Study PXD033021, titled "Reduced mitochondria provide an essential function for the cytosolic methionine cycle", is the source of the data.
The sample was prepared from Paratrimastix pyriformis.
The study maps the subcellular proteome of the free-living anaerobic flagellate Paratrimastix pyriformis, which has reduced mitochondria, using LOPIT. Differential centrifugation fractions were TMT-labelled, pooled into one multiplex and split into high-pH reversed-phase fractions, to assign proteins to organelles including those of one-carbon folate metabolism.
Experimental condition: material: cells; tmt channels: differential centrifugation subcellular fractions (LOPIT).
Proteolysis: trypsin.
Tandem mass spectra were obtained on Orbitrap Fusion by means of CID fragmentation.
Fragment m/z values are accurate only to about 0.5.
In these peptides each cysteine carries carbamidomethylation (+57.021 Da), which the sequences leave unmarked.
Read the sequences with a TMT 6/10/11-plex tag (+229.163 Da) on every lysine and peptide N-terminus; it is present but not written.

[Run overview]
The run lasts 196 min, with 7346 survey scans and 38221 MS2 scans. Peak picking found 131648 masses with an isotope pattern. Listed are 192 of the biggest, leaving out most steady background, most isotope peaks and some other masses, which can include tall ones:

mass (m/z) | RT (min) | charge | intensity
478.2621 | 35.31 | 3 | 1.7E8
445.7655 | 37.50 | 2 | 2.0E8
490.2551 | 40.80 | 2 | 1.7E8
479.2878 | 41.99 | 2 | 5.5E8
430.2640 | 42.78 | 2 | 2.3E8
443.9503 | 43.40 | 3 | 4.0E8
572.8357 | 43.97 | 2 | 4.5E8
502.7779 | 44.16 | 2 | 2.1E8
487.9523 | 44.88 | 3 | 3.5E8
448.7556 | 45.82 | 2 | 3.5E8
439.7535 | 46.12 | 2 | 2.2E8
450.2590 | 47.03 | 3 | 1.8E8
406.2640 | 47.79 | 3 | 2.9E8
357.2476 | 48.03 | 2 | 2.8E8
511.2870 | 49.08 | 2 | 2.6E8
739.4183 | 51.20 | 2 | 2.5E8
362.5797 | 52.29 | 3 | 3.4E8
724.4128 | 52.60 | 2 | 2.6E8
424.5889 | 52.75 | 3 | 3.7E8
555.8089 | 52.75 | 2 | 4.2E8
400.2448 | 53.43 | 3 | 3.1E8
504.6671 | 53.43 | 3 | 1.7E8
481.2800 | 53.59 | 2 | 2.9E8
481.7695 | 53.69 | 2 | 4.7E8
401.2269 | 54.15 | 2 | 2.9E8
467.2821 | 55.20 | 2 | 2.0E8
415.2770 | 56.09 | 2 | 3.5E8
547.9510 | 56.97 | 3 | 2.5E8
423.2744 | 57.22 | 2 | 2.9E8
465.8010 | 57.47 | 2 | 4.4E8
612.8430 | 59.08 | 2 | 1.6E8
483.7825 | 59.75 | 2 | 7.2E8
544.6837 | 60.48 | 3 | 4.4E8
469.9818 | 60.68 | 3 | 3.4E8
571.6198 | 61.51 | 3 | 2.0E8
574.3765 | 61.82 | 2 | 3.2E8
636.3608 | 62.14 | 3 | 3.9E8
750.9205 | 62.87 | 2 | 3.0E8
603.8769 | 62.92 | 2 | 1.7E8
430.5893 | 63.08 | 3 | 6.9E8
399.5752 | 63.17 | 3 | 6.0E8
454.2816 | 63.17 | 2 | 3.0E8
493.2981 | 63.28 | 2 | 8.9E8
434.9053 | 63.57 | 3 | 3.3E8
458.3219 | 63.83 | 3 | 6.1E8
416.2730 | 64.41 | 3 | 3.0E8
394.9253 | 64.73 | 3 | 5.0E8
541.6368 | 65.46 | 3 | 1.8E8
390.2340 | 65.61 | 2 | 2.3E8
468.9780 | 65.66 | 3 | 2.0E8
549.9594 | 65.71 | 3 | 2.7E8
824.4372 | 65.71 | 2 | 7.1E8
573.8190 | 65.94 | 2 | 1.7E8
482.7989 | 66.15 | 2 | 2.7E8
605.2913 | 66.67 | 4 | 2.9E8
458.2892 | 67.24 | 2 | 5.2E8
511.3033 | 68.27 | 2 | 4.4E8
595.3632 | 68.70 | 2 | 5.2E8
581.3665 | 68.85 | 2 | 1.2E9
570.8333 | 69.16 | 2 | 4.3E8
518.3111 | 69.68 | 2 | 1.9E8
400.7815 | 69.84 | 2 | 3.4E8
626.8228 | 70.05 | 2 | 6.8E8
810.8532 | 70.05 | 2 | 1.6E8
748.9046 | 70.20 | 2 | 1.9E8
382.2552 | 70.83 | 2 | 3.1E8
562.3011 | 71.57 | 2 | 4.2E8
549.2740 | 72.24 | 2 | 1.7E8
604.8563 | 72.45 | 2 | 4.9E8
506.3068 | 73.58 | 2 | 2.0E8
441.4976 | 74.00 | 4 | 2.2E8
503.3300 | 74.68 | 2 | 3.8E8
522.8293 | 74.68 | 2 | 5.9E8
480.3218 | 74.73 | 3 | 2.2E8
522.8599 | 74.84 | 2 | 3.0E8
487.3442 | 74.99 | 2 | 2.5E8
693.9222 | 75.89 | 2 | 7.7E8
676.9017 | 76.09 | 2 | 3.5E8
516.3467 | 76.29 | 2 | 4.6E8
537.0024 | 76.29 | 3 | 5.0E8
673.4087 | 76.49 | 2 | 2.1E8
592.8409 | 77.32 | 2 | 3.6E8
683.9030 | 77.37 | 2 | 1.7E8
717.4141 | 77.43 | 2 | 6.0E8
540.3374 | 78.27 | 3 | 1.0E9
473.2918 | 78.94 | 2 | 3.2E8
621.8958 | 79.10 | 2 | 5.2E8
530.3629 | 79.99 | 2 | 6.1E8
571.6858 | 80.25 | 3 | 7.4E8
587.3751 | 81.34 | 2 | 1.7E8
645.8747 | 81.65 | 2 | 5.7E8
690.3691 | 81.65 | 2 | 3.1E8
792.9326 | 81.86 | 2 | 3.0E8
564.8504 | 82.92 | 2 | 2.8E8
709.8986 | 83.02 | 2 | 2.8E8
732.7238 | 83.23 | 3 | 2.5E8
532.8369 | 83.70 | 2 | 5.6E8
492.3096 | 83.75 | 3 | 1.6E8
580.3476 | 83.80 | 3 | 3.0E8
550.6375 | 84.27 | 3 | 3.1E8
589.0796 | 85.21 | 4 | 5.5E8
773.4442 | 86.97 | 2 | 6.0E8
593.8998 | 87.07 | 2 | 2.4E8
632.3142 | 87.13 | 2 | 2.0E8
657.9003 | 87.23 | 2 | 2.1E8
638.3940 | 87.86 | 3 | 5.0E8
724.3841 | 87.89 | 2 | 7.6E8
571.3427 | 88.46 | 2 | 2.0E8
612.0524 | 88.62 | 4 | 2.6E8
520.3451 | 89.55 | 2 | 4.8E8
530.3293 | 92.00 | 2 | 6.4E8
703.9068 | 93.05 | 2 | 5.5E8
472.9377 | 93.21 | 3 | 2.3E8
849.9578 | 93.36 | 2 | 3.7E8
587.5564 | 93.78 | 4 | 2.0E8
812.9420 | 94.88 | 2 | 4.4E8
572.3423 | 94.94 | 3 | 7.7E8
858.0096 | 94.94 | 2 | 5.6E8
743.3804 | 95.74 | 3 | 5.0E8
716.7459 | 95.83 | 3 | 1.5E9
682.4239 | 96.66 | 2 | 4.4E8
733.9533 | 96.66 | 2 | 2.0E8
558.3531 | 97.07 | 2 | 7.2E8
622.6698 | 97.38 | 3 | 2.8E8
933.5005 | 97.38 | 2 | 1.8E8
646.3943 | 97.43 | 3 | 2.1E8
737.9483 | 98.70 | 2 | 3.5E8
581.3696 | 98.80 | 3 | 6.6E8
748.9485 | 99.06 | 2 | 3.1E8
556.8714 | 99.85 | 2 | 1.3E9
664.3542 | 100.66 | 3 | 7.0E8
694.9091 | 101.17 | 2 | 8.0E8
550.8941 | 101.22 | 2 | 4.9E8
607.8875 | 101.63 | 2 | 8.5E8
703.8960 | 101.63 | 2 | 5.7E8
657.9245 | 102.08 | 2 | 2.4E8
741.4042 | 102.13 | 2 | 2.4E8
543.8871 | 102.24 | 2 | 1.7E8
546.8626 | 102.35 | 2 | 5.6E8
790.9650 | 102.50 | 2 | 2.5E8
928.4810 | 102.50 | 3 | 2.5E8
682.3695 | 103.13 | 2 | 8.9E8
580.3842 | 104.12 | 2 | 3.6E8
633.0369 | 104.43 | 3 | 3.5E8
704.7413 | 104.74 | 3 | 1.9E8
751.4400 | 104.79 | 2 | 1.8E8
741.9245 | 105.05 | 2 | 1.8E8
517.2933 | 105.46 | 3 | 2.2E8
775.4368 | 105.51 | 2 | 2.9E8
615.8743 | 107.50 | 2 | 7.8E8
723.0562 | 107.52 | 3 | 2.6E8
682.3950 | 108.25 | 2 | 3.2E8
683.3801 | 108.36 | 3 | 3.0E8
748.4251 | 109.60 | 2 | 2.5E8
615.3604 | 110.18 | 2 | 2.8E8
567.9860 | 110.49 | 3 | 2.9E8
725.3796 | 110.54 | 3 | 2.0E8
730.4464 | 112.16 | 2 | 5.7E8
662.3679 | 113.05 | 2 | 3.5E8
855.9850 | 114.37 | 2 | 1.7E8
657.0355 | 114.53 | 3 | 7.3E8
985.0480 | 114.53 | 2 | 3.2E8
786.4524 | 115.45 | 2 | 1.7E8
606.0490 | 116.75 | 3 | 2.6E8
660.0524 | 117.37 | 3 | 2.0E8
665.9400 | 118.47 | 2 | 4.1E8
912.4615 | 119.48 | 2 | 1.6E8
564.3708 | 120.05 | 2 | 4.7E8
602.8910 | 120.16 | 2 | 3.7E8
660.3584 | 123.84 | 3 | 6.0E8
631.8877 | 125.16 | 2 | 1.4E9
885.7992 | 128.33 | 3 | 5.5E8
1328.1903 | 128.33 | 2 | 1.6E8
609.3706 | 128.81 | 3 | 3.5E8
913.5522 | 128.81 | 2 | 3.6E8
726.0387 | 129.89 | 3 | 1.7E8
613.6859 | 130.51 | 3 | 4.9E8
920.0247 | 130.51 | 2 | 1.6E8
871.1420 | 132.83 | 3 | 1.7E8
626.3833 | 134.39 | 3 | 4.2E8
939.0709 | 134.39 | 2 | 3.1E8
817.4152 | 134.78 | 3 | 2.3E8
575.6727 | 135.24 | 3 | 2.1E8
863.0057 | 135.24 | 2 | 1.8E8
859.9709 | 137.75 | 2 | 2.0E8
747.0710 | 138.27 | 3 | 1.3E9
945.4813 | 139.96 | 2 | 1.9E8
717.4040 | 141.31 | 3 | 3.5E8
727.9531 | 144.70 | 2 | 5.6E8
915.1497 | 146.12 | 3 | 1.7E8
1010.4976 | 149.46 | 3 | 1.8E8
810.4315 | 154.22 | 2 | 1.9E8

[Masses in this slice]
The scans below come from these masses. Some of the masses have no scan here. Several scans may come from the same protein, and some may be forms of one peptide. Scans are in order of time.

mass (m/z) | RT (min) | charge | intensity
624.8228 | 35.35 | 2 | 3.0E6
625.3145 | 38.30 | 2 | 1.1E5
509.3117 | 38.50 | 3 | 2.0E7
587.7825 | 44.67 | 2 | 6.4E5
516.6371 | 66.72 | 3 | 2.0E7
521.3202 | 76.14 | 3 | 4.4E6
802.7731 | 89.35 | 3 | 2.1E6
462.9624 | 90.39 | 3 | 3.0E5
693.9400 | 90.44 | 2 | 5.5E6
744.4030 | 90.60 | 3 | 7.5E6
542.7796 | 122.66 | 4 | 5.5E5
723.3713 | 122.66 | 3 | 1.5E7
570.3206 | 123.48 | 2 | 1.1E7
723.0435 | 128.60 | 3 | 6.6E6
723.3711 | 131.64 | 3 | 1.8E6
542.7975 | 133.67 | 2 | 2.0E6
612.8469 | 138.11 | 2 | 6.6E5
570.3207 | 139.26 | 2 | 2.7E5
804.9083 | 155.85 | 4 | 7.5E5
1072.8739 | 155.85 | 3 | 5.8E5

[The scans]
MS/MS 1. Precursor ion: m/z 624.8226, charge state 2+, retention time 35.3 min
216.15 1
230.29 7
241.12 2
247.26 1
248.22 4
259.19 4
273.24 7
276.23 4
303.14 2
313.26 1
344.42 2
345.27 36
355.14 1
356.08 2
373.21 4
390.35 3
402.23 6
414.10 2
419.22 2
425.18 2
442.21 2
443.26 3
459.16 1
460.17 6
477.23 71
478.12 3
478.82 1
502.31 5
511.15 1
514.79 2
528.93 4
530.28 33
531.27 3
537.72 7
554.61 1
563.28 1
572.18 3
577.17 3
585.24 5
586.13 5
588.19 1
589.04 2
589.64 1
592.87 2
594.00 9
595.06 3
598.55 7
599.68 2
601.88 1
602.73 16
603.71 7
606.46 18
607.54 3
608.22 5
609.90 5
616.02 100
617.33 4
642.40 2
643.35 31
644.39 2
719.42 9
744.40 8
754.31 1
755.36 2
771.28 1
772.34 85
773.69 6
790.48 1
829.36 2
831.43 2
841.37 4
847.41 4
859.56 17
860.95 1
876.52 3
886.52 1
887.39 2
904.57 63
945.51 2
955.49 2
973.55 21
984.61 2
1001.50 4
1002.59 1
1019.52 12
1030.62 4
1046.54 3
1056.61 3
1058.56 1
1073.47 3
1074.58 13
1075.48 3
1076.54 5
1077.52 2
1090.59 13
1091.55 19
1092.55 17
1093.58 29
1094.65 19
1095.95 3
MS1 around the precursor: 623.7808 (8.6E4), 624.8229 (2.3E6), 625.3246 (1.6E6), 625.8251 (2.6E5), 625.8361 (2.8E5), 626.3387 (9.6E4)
Possible identities: {"DGQIESNTR": "confident"}
Peak identities: 259.19 is y2-NH3, 276.23 is y2, 345.27 is b1, 373.21 is y3-NH3, 390.35 is y3, 402.23 is b2, 460.17 is y4-NH3, 477.23 is y4, 478.12 is y4 isotope, 502.31 is a3, 530.28 is b3, 531.27 is b3 isotope, 606.46 is y5, 607.54 is y5 isotope, 616.02 is p-H2O++, 643.35 is b4, 644.39 is b4 isotope, 719.42 is y6, 772.34 is b5, 841.37 is b6-H2O, 847.41 is y7, 859.56 is b6, 904.57 is y8, 955.49 is b7-H2O, 973.55 is b7, 1056.61 is b8-H2O, 1074.58 is b8, 1075.48 is b8 isotope

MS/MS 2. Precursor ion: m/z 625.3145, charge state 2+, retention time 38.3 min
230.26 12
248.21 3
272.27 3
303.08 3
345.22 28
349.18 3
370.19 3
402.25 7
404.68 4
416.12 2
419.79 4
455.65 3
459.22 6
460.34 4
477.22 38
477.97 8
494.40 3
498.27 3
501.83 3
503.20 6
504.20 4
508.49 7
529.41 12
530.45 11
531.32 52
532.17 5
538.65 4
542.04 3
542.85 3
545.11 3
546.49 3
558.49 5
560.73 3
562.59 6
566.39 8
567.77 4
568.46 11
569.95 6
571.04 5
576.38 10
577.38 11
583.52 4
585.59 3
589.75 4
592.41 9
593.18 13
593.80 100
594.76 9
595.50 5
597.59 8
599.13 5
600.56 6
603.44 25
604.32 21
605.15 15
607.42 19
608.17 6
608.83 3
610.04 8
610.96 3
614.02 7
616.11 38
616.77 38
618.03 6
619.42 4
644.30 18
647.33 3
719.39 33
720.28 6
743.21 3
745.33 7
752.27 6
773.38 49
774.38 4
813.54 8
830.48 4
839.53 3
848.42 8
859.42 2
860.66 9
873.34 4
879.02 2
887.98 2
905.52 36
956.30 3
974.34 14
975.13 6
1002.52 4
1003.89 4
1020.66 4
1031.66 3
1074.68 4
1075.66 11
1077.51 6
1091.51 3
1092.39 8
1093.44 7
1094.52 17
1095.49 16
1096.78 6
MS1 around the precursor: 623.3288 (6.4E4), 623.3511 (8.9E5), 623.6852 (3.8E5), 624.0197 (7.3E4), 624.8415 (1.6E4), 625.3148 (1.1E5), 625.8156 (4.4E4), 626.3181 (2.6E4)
Relative to scan 1, this peptide measures about 0.98 Da heavier. The peaks in common include scan 1's b1, b2, y4 and y6.
Possible identities: {"DGQ[Deamidated]IESNTR": "confident"}
Peak identities: 230.26 is y4-H2O++, 345.22 is b1, 402.25 is b2, 459.22 is y4-H2O, 477.22 is y4, 503.20 is a3, 531.32 is b3, 532.17 is b3 isotope, 616.11 is p-H2O++, 644.30 is b4, 719.39 is y6, 720.28 is y6 isotope, 773.38 is b5, 774.38 is b5 isotope, 830.48 is y7-H2O, 848.42 is y7, 905.52 is y8, 974.34 is b7, 1075.66 is b8

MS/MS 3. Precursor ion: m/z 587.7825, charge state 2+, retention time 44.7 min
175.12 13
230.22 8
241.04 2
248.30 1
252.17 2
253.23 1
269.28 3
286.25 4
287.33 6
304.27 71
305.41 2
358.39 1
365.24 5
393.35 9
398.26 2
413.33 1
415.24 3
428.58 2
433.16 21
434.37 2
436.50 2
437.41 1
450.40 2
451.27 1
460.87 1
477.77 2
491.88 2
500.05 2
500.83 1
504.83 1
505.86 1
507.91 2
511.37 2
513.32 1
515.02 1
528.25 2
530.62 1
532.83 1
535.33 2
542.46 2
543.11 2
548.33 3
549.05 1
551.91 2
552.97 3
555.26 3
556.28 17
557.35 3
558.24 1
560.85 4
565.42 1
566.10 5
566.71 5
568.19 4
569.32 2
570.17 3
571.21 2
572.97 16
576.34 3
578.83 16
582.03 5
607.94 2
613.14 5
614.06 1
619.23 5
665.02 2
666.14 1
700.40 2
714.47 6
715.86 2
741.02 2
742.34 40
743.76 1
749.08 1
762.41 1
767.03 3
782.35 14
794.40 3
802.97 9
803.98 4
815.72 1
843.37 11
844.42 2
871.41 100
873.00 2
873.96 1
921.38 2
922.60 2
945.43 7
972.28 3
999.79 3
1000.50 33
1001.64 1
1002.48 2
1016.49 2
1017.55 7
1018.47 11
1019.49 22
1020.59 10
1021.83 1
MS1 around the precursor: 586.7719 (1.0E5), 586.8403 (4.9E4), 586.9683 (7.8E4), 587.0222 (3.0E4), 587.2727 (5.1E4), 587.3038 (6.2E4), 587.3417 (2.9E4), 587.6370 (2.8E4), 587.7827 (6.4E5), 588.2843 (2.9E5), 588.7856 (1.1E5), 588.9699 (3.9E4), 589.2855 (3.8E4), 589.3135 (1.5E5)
Possible identities: {"YYGEEER": "confident"}
Peak identities: 175.12 is y1, 304.27 is y2, 365.24 is a1, 393.35 is b1, 415.24 is y3-H2O, 433.16 is y3, 528.25 is a2, 556.28 is b2, 557.35 is b2 isotope, 578.83 is p-H2O++, 619.23 is y5, 742.34 is b4, 782.35 is y6, 843.37 is a5, 871.41 is b5, 1000.50 is b6, 1001.64 is b6 isotope

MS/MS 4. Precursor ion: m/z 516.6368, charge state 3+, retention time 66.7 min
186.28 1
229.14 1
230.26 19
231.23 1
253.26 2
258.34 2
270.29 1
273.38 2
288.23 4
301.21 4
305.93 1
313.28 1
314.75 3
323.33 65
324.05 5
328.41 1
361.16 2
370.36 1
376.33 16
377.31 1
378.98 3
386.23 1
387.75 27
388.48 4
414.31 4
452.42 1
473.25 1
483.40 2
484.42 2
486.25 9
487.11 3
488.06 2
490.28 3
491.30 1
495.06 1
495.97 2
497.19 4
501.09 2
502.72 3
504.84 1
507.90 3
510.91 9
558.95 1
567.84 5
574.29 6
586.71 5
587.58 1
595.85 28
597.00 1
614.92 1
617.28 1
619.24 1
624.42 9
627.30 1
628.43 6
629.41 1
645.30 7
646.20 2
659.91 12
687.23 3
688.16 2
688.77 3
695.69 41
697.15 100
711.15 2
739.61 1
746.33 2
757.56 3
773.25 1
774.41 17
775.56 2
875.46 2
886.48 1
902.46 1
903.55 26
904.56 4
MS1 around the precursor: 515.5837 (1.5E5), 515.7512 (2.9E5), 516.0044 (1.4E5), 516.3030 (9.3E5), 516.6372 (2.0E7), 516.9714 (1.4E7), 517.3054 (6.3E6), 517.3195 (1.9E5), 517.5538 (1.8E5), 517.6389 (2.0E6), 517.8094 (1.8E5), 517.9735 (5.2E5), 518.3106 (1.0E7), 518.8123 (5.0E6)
Possible identities: {"AICAEELRK": "confident"}
Peak identities: 301.21 is b1, 323.33 is b4++, 376.33 is y1, 377.31 is y1 isotope, 387.75 is y4++ or b5++, 414.31 is b2, 510.91 is p-H2O+++, 567.84 is y7++, 574.29 is b3, 624.42 is y8++, 628.43 is y3-NH3, 629.41 is y3-NH3 isotope, 645.30 is b4, 646.20 is b4 isotope, 774.41 is b5 or y4, 903.55 is y5, 904.56 is y5 isotope

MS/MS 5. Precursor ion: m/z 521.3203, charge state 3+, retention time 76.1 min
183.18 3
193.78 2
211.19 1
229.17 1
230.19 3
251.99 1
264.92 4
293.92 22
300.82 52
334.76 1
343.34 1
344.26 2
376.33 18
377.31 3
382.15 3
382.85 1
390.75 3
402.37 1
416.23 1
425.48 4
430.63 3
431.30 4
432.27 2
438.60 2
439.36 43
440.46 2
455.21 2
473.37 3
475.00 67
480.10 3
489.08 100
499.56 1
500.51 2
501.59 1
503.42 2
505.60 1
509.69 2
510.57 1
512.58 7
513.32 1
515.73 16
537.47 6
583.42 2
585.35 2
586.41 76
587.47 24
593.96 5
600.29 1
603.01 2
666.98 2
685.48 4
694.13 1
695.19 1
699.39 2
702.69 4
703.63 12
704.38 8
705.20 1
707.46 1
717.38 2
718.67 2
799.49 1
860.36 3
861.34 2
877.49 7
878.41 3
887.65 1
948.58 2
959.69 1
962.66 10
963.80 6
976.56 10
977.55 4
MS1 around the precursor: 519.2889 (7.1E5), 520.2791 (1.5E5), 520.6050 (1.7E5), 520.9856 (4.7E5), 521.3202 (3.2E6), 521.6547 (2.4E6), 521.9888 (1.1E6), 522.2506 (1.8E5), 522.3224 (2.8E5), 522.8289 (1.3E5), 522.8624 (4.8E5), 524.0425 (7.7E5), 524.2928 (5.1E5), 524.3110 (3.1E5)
Possible identities: {"RVDYNVPLK": "confident"}
Peak identities: 193.78 is b1++, 293.92 is y3++, 300.82 is b3++, 376.33 is y1, 377.31 is y1 isotope, 382.15 is b4++, 439.36 is b5++, 489.08 is b6++, 515.73 is p-H2O+++, 537.47 is b7++, 583.42 is b3-NH3, 586.41 is y3, 587.47 is y3 isotope, 593.96 is b8++, 685.48 is y4, 877.49 is b5, 878.41 is b5 isotope, 962.66 is y6, 963.80 is y6 isotope, 976.56 is b6, 977.55 is b6 isotope

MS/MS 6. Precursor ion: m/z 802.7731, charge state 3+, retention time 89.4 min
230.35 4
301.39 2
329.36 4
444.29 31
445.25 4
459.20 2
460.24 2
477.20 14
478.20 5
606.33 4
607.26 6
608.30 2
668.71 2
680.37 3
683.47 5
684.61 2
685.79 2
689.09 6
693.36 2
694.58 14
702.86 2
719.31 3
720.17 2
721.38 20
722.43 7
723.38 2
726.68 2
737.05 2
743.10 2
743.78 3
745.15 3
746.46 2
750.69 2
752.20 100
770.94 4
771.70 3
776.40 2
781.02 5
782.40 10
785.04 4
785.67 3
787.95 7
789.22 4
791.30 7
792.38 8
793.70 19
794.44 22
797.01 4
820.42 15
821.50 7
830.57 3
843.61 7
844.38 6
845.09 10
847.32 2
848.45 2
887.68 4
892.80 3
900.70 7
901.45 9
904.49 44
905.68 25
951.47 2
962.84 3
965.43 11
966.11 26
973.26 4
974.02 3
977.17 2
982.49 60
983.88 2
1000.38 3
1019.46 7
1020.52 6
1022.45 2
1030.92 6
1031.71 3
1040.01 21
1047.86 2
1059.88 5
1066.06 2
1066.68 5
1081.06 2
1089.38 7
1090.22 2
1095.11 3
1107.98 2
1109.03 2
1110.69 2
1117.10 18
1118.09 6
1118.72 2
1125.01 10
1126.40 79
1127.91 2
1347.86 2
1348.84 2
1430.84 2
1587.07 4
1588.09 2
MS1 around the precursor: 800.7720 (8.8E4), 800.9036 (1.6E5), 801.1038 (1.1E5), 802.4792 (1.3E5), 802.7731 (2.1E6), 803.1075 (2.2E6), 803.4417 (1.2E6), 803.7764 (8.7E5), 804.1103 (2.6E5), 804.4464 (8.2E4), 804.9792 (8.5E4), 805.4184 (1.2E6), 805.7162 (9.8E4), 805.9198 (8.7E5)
Against scan 1, this peptide measures about 1157.67 Da heavier. The peaks in common include scan 1's y4, y5, y6 and y8.
Possible identities: {"VDYNVPLKDGQIESNTR": "confident"}
Peak identities: 329.36 is b1, 444.29 is b2, 445.25 is b2 isotope, 477.20 is y4, 478.20 is y4 isotope, 606.33 is y5, 607.26 is b3, 608.30 is b3 isotope, 689.09 is y10++, 694.58 is b8++, 719.31 is y6, 721.38 is b4, 722.43 is b4 isotope, 752.20 is b9++, 792.38 is a5, 794.44 is y12++, 820.42 is b5, 821.50 is b5 isotope, 843.61 is y13++, 901.45 is b12++, 904.49 is y8, 905.68 is y8 isotope, 965.43 is b13++, 982.49 is y15++, 1019.46 is y9, 1040.01 is y16++, 1066.06 is b15++, 1117.10 is b16++

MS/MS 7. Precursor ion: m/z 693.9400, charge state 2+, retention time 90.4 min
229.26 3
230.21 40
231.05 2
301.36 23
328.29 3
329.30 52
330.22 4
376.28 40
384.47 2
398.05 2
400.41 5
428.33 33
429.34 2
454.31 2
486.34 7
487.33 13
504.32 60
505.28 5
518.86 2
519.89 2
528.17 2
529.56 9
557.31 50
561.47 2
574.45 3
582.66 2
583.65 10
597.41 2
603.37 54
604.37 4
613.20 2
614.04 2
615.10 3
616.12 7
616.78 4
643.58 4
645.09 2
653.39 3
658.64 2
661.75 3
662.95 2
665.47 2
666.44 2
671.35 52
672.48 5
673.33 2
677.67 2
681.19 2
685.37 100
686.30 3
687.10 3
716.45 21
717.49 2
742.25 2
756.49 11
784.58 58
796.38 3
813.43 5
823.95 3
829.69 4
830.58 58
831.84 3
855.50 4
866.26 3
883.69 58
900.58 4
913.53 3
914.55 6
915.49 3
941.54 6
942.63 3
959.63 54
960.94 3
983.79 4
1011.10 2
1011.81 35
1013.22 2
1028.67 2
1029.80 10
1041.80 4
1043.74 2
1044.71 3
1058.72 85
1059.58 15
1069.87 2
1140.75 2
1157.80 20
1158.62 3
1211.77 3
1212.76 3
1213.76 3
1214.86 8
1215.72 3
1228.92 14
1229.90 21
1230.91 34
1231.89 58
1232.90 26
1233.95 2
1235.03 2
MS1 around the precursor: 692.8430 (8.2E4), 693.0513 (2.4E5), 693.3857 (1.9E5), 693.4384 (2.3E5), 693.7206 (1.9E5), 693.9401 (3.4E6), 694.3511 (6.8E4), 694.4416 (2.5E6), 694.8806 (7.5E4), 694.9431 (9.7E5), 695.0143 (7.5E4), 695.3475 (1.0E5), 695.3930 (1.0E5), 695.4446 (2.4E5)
Possible identities: {"VVENLVQK": "confident"}
Peak identities: 301.36 is a1, 329.30 is b1, 376.28 is y1, 400.41 is a2, 428.33 is b2, 429.34 is b2 isotope, 486.34 is y2-H2O, 487.33 is y2-NH3, 504.32 is y2, 505.28 is y2 isotope, 529.56 is a3, 557.31 is b3, 603.37 is y3, 604.37 is y3 isotope, 653.39 is b4-H2O, 671.35 is b4, 672.48 is b4 isotope, 685.37 is p-H2O++, 716.45 is y4, 717.49 is y4 isotope, 756.49 is a5, 784.58 is b5, 830.58 is y5, 883.69 is b6, 941.54 is y6-H2O, 959.63 is y6, 1011.81 is b7, 1058.72 is y7, 1059.58 is y7 isotope

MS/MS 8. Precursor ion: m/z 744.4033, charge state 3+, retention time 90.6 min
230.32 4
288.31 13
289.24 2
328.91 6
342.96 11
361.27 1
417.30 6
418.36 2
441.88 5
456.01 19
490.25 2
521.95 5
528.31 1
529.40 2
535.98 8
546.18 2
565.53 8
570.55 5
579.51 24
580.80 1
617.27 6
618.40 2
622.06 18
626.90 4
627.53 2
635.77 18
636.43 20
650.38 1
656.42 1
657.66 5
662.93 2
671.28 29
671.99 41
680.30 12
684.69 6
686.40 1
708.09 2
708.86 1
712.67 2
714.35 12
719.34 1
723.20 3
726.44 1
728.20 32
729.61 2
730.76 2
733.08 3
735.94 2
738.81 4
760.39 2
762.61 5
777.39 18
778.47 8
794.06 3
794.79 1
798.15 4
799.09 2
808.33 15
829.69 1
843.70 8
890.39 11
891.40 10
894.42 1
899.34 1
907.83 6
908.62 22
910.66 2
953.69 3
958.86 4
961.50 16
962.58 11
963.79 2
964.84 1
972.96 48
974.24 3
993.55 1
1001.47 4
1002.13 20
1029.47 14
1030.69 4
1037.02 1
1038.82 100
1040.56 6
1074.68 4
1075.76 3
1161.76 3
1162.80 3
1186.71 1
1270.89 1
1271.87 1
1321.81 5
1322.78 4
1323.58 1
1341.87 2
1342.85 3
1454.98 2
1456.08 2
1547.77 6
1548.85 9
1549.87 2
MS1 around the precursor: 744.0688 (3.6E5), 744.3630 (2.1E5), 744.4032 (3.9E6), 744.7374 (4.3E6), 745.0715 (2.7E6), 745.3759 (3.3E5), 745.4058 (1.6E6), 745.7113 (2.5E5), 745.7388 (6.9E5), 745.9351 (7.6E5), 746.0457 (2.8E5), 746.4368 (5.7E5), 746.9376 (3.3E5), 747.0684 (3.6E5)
Possible identities: {"PKPECSLAICAEELR": "confident"}
Peak identities: 288.31 is y2, 342.96 is b2++, 417.30 is y3, 418.36 is y3 isotope, 456.01 is b4++, 535.98 is b5++, 546.18 is y4, 579.51 is b6++, 617.27 is y5, 618.40 is y5 isotope, 626.90 is b7-H2O++, 635.77 is b7++ or y14+++, 671.28 is b8++, 684.69 is b2, 728.20 is b9++, 777.39 is y6, 778.47 is y6 isotope, 808.33 is b10++, 843.70 is b11++, 890.39 is y7, 910.66 is b4, 961.50 is y8, 962.58 is y8 isotope, 972.96 is b13++, 1029.47 is b14++, 1074.68 is y9, 1161.76 is y10, 1321.81 is y11, 1322.78 is y11 isotope, 1547.77 is y13

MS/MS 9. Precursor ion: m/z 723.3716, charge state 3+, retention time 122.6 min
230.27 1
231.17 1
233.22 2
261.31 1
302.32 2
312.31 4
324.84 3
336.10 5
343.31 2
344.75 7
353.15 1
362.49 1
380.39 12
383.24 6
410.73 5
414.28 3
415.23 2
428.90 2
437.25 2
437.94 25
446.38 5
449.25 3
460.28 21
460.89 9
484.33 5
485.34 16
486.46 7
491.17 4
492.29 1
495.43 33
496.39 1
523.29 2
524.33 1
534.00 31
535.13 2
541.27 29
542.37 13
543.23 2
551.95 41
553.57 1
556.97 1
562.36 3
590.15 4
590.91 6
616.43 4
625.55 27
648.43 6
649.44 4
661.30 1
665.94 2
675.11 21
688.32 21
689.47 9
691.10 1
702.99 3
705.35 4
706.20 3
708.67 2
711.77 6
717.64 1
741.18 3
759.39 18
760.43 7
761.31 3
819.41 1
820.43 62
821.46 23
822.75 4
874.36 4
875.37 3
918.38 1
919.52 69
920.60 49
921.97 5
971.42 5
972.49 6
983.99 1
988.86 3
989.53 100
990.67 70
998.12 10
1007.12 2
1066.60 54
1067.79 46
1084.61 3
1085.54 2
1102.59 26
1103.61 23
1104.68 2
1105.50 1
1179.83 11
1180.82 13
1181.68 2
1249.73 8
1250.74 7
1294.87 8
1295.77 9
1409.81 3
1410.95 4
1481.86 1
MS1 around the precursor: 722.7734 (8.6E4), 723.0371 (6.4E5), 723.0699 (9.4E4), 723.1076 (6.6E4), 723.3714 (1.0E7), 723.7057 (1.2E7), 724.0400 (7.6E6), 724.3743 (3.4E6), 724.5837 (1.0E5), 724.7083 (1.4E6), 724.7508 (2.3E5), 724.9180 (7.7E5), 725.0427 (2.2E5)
Possible identities: {"LAAYGDVFIN[Deamidated]DAFGTAHR": "confident"}
Peak identities: 312.31 is y2, 343.31 is b1, 344.75 is y6++, 380.39 is y7++, 383.24 is y3, 414.28 is b2, 437.94 is y8++, 460.28 is b7++, 484.33 is y4, 485.34 is b3, 495.43 is y9++, 534.00 is b8++, 541.27 is y5, 542.37 is y5 isotope, 551.95 is y10++, 625.55 is y11++, 648.43 is b4, 665.94 is y12-H2O++, 675.11 is y12++, 688.32 is y6, 689.47 is y6 isotope, 759.39 is y7, 760.43 is y7 isotope, 820.43 is b6, 821.46 is b6 isotope, 874.36 is y8, 875.37 is y8 isotope, 919.52 is b7, 920.60 is b7 isotope, 971.42 is y9-H2O, 989.53 is y9, 990.67 is y9 isotope, 1066.60 is b8, 1067.79 is b8 isotope, 1102.59 is y10, 1103.61 is y10 isotope, 1179.83 is b9, 1249.73 is y11, 1250.74 is y11 isotope, 1409.81 is b11

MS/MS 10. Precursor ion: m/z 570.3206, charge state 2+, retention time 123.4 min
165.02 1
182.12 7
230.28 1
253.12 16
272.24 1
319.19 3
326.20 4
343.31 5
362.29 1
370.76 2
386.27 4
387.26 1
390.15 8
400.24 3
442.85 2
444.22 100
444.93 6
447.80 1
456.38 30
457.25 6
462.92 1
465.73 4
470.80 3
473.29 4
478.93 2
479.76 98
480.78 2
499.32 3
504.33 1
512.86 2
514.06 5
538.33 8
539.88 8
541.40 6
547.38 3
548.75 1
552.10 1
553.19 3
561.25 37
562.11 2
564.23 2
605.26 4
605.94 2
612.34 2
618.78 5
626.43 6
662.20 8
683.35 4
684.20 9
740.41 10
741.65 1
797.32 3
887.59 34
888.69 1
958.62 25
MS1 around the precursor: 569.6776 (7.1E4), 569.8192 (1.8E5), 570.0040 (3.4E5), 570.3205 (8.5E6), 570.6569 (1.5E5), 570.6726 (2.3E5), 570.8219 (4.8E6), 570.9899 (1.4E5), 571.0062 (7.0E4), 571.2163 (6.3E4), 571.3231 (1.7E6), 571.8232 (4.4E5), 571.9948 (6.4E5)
Possible identities: {"LLIGGGM[Oxidation]AY": "confident"}
Peak identities: 182.12 is y1, 253.12 is y2, 343.31 is b1, 400.24 is y3, 456.38 is b2, 541.40 is a3, 561.25 is p-H2O++, 626.43 is b4, 684.20 is y7, 740.41 is b6, 797.32 is y8, 887.59 is b7, 888.69 is b7 isotope, 958.62 is b8

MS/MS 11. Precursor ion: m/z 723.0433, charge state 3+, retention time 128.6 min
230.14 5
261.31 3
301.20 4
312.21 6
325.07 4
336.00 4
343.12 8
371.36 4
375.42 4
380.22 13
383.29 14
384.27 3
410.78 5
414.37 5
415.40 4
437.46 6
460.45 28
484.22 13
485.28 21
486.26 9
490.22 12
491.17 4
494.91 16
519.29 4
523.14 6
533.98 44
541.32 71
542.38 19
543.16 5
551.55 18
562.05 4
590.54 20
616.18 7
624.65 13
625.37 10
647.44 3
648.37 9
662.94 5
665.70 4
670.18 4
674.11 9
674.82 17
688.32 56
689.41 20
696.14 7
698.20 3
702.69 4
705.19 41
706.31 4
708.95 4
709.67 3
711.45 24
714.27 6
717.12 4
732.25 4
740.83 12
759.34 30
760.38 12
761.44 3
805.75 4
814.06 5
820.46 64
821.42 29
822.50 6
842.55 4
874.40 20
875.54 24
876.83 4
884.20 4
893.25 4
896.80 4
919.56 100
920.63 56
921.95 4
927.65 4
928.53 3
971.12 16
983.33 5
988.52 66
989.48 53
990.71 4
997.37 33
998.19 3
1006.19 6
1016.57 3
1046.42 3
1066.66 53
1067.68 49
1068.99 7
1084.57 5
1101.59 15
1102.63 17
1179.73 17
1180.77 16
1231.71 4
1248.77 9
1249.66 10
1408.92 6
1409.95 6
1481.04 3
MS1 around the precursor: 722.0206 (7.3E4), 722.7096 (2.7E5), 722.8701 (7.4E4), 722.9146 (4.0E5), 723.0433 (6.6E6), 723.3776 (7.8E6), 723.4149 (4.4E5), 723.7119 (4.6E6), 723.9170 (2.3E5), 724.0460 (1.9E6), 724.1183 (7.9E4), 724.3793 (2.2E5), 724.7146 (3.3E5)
Against scan 9, this peptide measures about 0.98 Da lighter. Shared peaks include that scan's y4, y5, y6, y7, y7++, y8, y10++ and y12++.
Possible identities: {"LAAYGDVFINDAFGTAHR": "confident"}
Peak identities: 312.21 is y2, 380.22 is y7++, 383.29 is y3, 384.27 is y3 isotope, 414.37 is b2, 460.45 is b7++, 484.22 is y4, 485.28 is b3, 486.26 is b3 isotope, 494.91 is y9++, 533.98 is b8++, 541.32 is y5, 542.38 is y5 isotope, 551.55 is y10++, 590.54 is b9++, 624.65 is y11++, 647.44 is b10++, 648.37 is b4, 674.82 is y12++, 688.32 is y6, 689.41 is y6 isotope, 705.19 is b11++, 740.83 is b12++, 759.34 is y7, 814.06 is b13++, 820.46 is b6, 821.42 is b6 isotope, 874.40 is y8, 919.56 is b7, 920.63 is b7 isotope, 988.52 is y9, 989.48 is y9 isotope, 997.37 is b17++, 1066.66 is b8, 1084.57 is y10-NH3, 1101.59 is y10, 1179.73 is b9, 1180.77 is b9 isotope, 1248.77 is y11

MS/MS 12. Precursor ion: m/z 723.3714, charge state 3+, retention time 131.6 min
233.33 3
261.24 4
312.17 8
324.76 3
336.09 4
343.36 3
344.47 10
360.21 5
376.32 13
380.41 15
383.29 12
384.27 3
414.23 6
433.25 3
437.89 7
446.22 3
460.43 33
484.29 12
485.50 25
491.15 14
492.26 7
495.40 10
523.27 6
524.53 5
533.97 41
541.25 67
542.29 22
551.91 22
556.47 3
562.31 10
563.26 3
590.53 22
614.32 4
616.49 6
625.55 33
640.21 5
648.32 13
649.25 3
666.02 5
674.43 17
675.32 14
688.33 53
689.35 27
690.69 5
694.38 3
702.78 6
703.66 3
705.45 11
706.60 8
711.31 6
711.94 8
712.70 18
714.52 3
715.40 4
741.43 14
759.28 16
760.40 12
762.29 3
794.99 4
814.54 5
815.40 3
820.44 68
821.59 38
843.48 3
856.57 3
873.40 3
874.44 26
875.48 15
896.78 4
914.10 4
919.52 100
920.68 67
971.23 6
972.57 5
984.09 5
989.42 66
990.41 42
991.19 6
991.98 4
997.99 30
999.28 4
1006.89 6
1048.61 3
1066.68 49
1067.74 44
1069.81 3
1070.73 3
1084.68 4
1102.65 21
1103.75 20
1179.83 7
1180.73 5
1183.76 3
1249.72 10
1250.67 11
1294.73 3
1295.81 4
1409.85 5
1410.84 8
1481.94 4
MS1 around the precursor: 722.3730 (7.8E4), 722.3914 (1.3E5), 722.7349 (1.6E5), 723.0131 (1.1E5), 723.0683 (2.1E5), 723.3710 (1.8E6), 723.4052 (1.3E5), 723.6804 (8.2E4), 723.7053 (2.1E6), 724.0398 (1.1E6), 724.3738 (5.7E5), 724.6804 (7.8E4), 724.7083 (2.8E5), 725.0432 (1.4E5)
The same precursor as scan 9, but 9 min later. The peaks in common include that scan's y7++, y8, y9, y9++, y10, y10++, y11 and y11++.
Possible identities: {"LAAYGDVFIN[Deamidated]DAFGTAHR": "confident"}
Peak identities: 312.17 is y2, 343.36 is b1, 380.41 is y7++, 383.29 is y3, 384.27 is y3 isotope, 414.23 is b2, 460.43 is b7++, 484.29 is y4, 495.40 is y9++, 523.27 is y5-H2O, 533.97 is b8++, 541.25 is y5, 542.29 is y5 isotope, 551.91 is y10++, 562.31 is y15+++, 590.53 is b9++, 625.55 is y11++, 648.32 is b4 or b10++, 688.33 is y6, 689.35 is y6 isotope, 705.45 is b5, 759.28 is y7, 814.54 is b13++, 820.44 is b6, 821.59 is b6 isotope, 874.44 is y8, 875.48 is y8 isotope, 919.52 is b7, 920.68 is b7 isotope, 989.42 is y9, 990.41 is y9 isotope, 997.99 is b17++, 1048.61 is b8-H2O, 1066.68 is b8, 1102.65 is y10, 1249.72 is y11, 1294.73 is b10, 1409.85 is b11

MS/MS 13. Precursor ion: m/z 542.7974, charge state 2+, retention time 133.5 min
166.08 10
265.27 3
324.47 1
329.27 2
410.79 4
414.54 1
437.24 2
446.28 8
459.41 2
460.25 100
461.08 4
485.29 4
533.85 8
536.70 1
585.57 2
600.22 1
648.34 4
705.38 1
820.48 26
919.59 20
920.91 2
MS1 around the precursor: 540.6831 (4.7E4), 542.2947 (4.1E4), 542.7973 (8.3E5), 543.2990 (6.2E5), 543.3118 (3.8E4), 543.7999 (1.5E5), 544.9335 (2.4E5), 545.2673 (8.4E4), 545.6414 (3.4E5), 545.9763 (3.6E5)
Compared with scan 11, the neutral mass is about 1082.53 Da lighter. The peaks in common include scan 11's b3, b4, b6 and b7. Shifted by that mass: that scan's y11 to 166.08 (y1 here).
Possible identities: {"LAAYGDVF": "confident"}
Peak identities: 166.08 is y1, 265.27 is y2, 485.29 is b3, 533.85 is p-H2O++, 648.34 is b4, 705.38 is b5, 820.48 is b6, 919.59 is b7

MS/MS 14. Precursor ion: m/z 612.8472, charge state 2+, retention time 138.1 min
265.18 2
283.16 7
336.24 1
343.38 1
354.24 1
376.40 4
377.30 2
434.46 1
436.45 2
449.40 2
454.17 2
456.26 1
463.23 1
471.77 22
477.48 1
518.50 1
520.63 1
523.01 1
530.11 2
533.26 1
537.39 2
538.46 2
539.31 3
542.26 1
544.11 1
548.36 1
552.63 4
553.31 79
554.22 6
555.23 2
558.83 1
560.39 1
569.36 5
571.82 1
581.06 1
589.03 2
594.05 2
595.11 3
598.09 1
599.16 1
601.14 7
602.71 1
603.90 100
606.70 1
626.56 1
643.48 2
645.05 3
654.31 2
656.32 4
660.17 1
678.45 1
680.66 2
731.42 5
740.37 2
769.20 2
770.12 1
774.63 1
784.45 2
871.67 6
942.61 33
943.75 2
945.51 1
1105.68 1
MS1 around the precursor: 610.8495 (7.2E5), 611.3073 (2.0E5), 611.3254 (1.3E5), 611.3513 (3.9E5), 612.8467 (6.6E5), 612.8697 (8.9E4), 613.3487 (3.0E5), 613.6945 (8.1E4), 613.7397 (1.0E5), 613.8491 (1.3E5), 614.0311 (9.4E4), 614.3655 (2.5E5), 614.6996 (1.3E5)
Possible identities: {"LLIGGGMAYT": "confident"}
Peak identities: 283.16 is y2, 471.77 is b8++, 569.36 is b3, 603.90 is p-H2O++, 656.32 is y7, 871.67 is b7, 942.61 is b8, 943.75 is b8 isotope

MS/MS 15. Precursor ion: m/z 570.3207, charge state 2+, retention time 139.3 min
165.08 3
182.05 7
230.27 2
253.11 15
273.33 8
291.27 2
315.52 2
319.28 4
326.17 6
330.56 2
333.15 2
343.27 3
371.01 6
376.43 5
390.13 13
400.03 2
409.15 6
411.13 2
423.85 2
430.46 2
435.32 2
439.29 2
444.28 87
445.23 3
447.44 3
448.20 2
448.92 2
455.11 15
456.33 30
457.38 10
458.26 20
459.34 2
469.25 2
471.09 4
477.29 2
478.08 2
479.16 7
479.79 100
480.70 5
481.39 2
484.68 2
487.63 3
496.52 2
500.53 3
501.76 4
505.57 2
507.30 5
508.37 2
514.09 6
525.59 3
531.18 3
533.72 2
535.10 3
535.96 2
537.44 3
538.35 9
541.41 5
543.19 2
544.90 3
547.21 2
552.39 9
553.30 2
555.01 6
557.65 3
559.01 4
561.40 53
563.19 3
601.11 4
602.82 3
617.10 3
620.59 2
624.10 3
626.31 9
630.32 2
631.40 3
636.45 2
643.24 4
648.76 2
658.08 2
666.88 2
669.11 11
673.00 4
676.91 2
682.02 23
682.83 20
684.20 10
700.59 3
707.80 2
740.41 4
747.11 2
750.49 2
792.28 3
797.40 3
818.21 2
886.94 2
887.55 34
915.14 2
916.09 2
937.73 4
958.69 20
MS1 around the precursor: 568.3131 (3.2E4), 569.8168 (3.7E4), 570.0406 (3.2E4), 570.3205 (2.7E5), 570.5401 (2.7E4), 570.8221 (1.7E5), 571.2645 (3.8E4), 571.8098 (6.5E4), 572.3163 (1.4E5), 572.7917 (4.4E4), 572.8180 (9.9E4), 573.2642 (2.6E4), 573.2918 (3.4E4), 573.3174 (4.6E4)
Same precursor as scan 10, but 16 min later. Shared peaks include that scan's b6, b7, b8, y1, y2, y3, y7 and y8.
Possible identities: {"LLIGGGM[Oxidation]AY": "confident"}
Peak identities: 182.05 is y1, 253.11 is y2, 343.27 is b1, 400.03 is y3, 456.33 is b2, 457.38 is b2 isotope, 514.09 is y5, 541.41 is a3, 552.39 is b3-NH3, 553.30 is b3-NH3 isotope, 561.40 is p-H2O++, 626.31 is b4, 684.20 is y7, 740.41 is b6, 797.40 is y8, 887.55 is b7, 958.69 is b8

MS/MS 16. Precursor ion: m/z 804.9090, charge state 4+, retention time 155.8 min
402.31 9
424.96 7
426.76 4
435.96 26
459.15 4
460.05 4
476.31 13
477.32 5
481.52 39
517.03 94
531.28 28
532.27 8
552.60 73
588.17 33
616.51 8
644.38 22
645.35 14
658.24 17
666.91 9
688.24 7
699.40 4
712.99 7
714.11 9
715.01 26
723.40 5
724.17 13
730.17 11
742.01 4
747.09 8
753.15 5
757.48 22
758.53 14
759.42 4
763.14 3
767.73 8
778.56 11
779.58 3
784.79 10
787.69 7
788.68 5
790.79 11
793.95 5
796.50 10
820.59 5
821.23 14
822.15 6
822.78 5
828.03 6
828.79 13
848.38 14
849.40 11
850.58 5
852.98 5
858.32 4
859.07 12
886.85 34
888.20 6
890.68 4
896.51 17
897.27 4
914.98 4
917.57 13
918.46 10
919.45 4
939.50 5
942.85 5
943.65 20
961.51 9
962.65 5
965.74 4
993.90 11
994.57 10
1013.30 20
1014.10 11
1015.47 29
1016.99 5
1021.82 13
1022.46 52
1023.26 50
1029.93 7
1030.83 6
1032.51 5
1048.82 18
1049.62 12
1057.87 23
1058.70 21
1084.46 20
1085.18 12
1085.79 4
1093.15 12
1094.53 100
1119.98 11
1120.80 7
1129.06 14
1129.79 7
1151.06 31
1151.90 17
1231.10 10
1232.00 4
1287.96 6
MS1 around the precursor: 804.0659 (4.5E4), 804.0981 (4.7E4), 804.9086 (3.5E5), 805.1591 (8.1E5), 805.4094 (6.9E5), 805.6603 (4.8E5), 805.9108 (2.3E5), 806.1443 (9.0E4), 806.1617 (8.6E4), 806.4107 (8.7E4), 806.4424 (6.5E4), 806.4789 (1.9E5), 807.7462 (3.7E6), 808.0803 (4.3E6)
Possible identities: {"FVPDCLAAAGTIESMHAGEICLLENLR": "confident"}
Peak identities: 402.31 is y3, 476.31 is b2, 477.32 is b2 isotope, 481.52 is b6++, 517.03 is b7++, 531.28 is y4, 532.27 is y4 isotope, 644.38 is y5, 757.48 is y6, 778.56 is y13++, 848.38 is b5, 886.85 is y15++, 917.57 is y7, 961.51 is b6, 962.65 is b6 isotope, 993.90 is y17++, 1022.46 is y18++, 1032.51 is b7, 1057.87 is y19++, 1093.15 is y20++, 1129.06 is y21++, 1151.06 is b20++

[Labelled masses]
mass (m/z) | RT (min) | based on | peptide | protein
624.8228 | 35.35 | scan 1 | DGQIESNTR | PGK
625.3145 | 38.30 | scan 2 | DGQ[Deamidated]IESNTR | PGK
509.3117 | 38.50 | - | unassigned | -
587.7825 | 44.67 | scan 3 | YYGEEER | PGK
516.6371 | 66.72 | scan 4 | AICAEELRK | PGK
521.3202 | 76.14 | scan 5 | RVDYNVPLK | PGK
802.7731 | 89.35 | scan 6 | VDYNVPLKDGQIESNTR | PGK
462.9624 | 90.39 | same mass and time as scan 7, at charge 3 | VVENLVQK | PGK
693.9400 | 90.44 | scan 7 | VVENLVQK | PGK
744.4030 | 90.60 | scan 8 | PKPECSLAICAEELR | PGK
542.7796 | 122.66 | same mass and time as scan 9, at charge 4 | LAAYGDVFIN[Deamidated]DAFGTAHR | PGK
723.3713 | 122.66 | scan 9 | LAAYGDVFIN[Deamidated]DAFGTAHR | PGK
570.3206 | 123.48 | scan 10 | LLIGGGM[Oxidation]AY | PGK
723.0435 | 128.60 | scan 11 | LAAYGDVFINDAFGTAHR | PGK
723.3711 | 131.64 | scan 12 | LAAYGDVFIN[Deamidated]DAFGTAHR | PGK
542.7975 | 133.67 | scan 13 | LAAYGDVF | PGK
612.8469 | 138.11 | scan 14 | LLIGGGMAYT | PGK
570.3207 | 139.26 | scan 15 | LLIGGGM[Oxidation]AY | PGK
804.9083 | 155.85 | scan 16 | FVPDCLAAAGTIESMHAGEICLLENLR | PGK
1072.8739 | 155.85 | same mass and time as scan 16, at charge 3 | FVPDCLAAAGTIESMHAGEICLLENLR | PGK

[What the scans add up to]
- Scans 1, 2, 3, 4, 5, 6, 7, 8, 9, 10, 11, 12, 13, 14, 15 and 16: 12 peptides of Phosphoglycerate kinase (PGK, A0SNX2). These scans cover residues 19-36, 68-83, 92-125, 134-151, 206-213 and 217-226 of its 401 residues.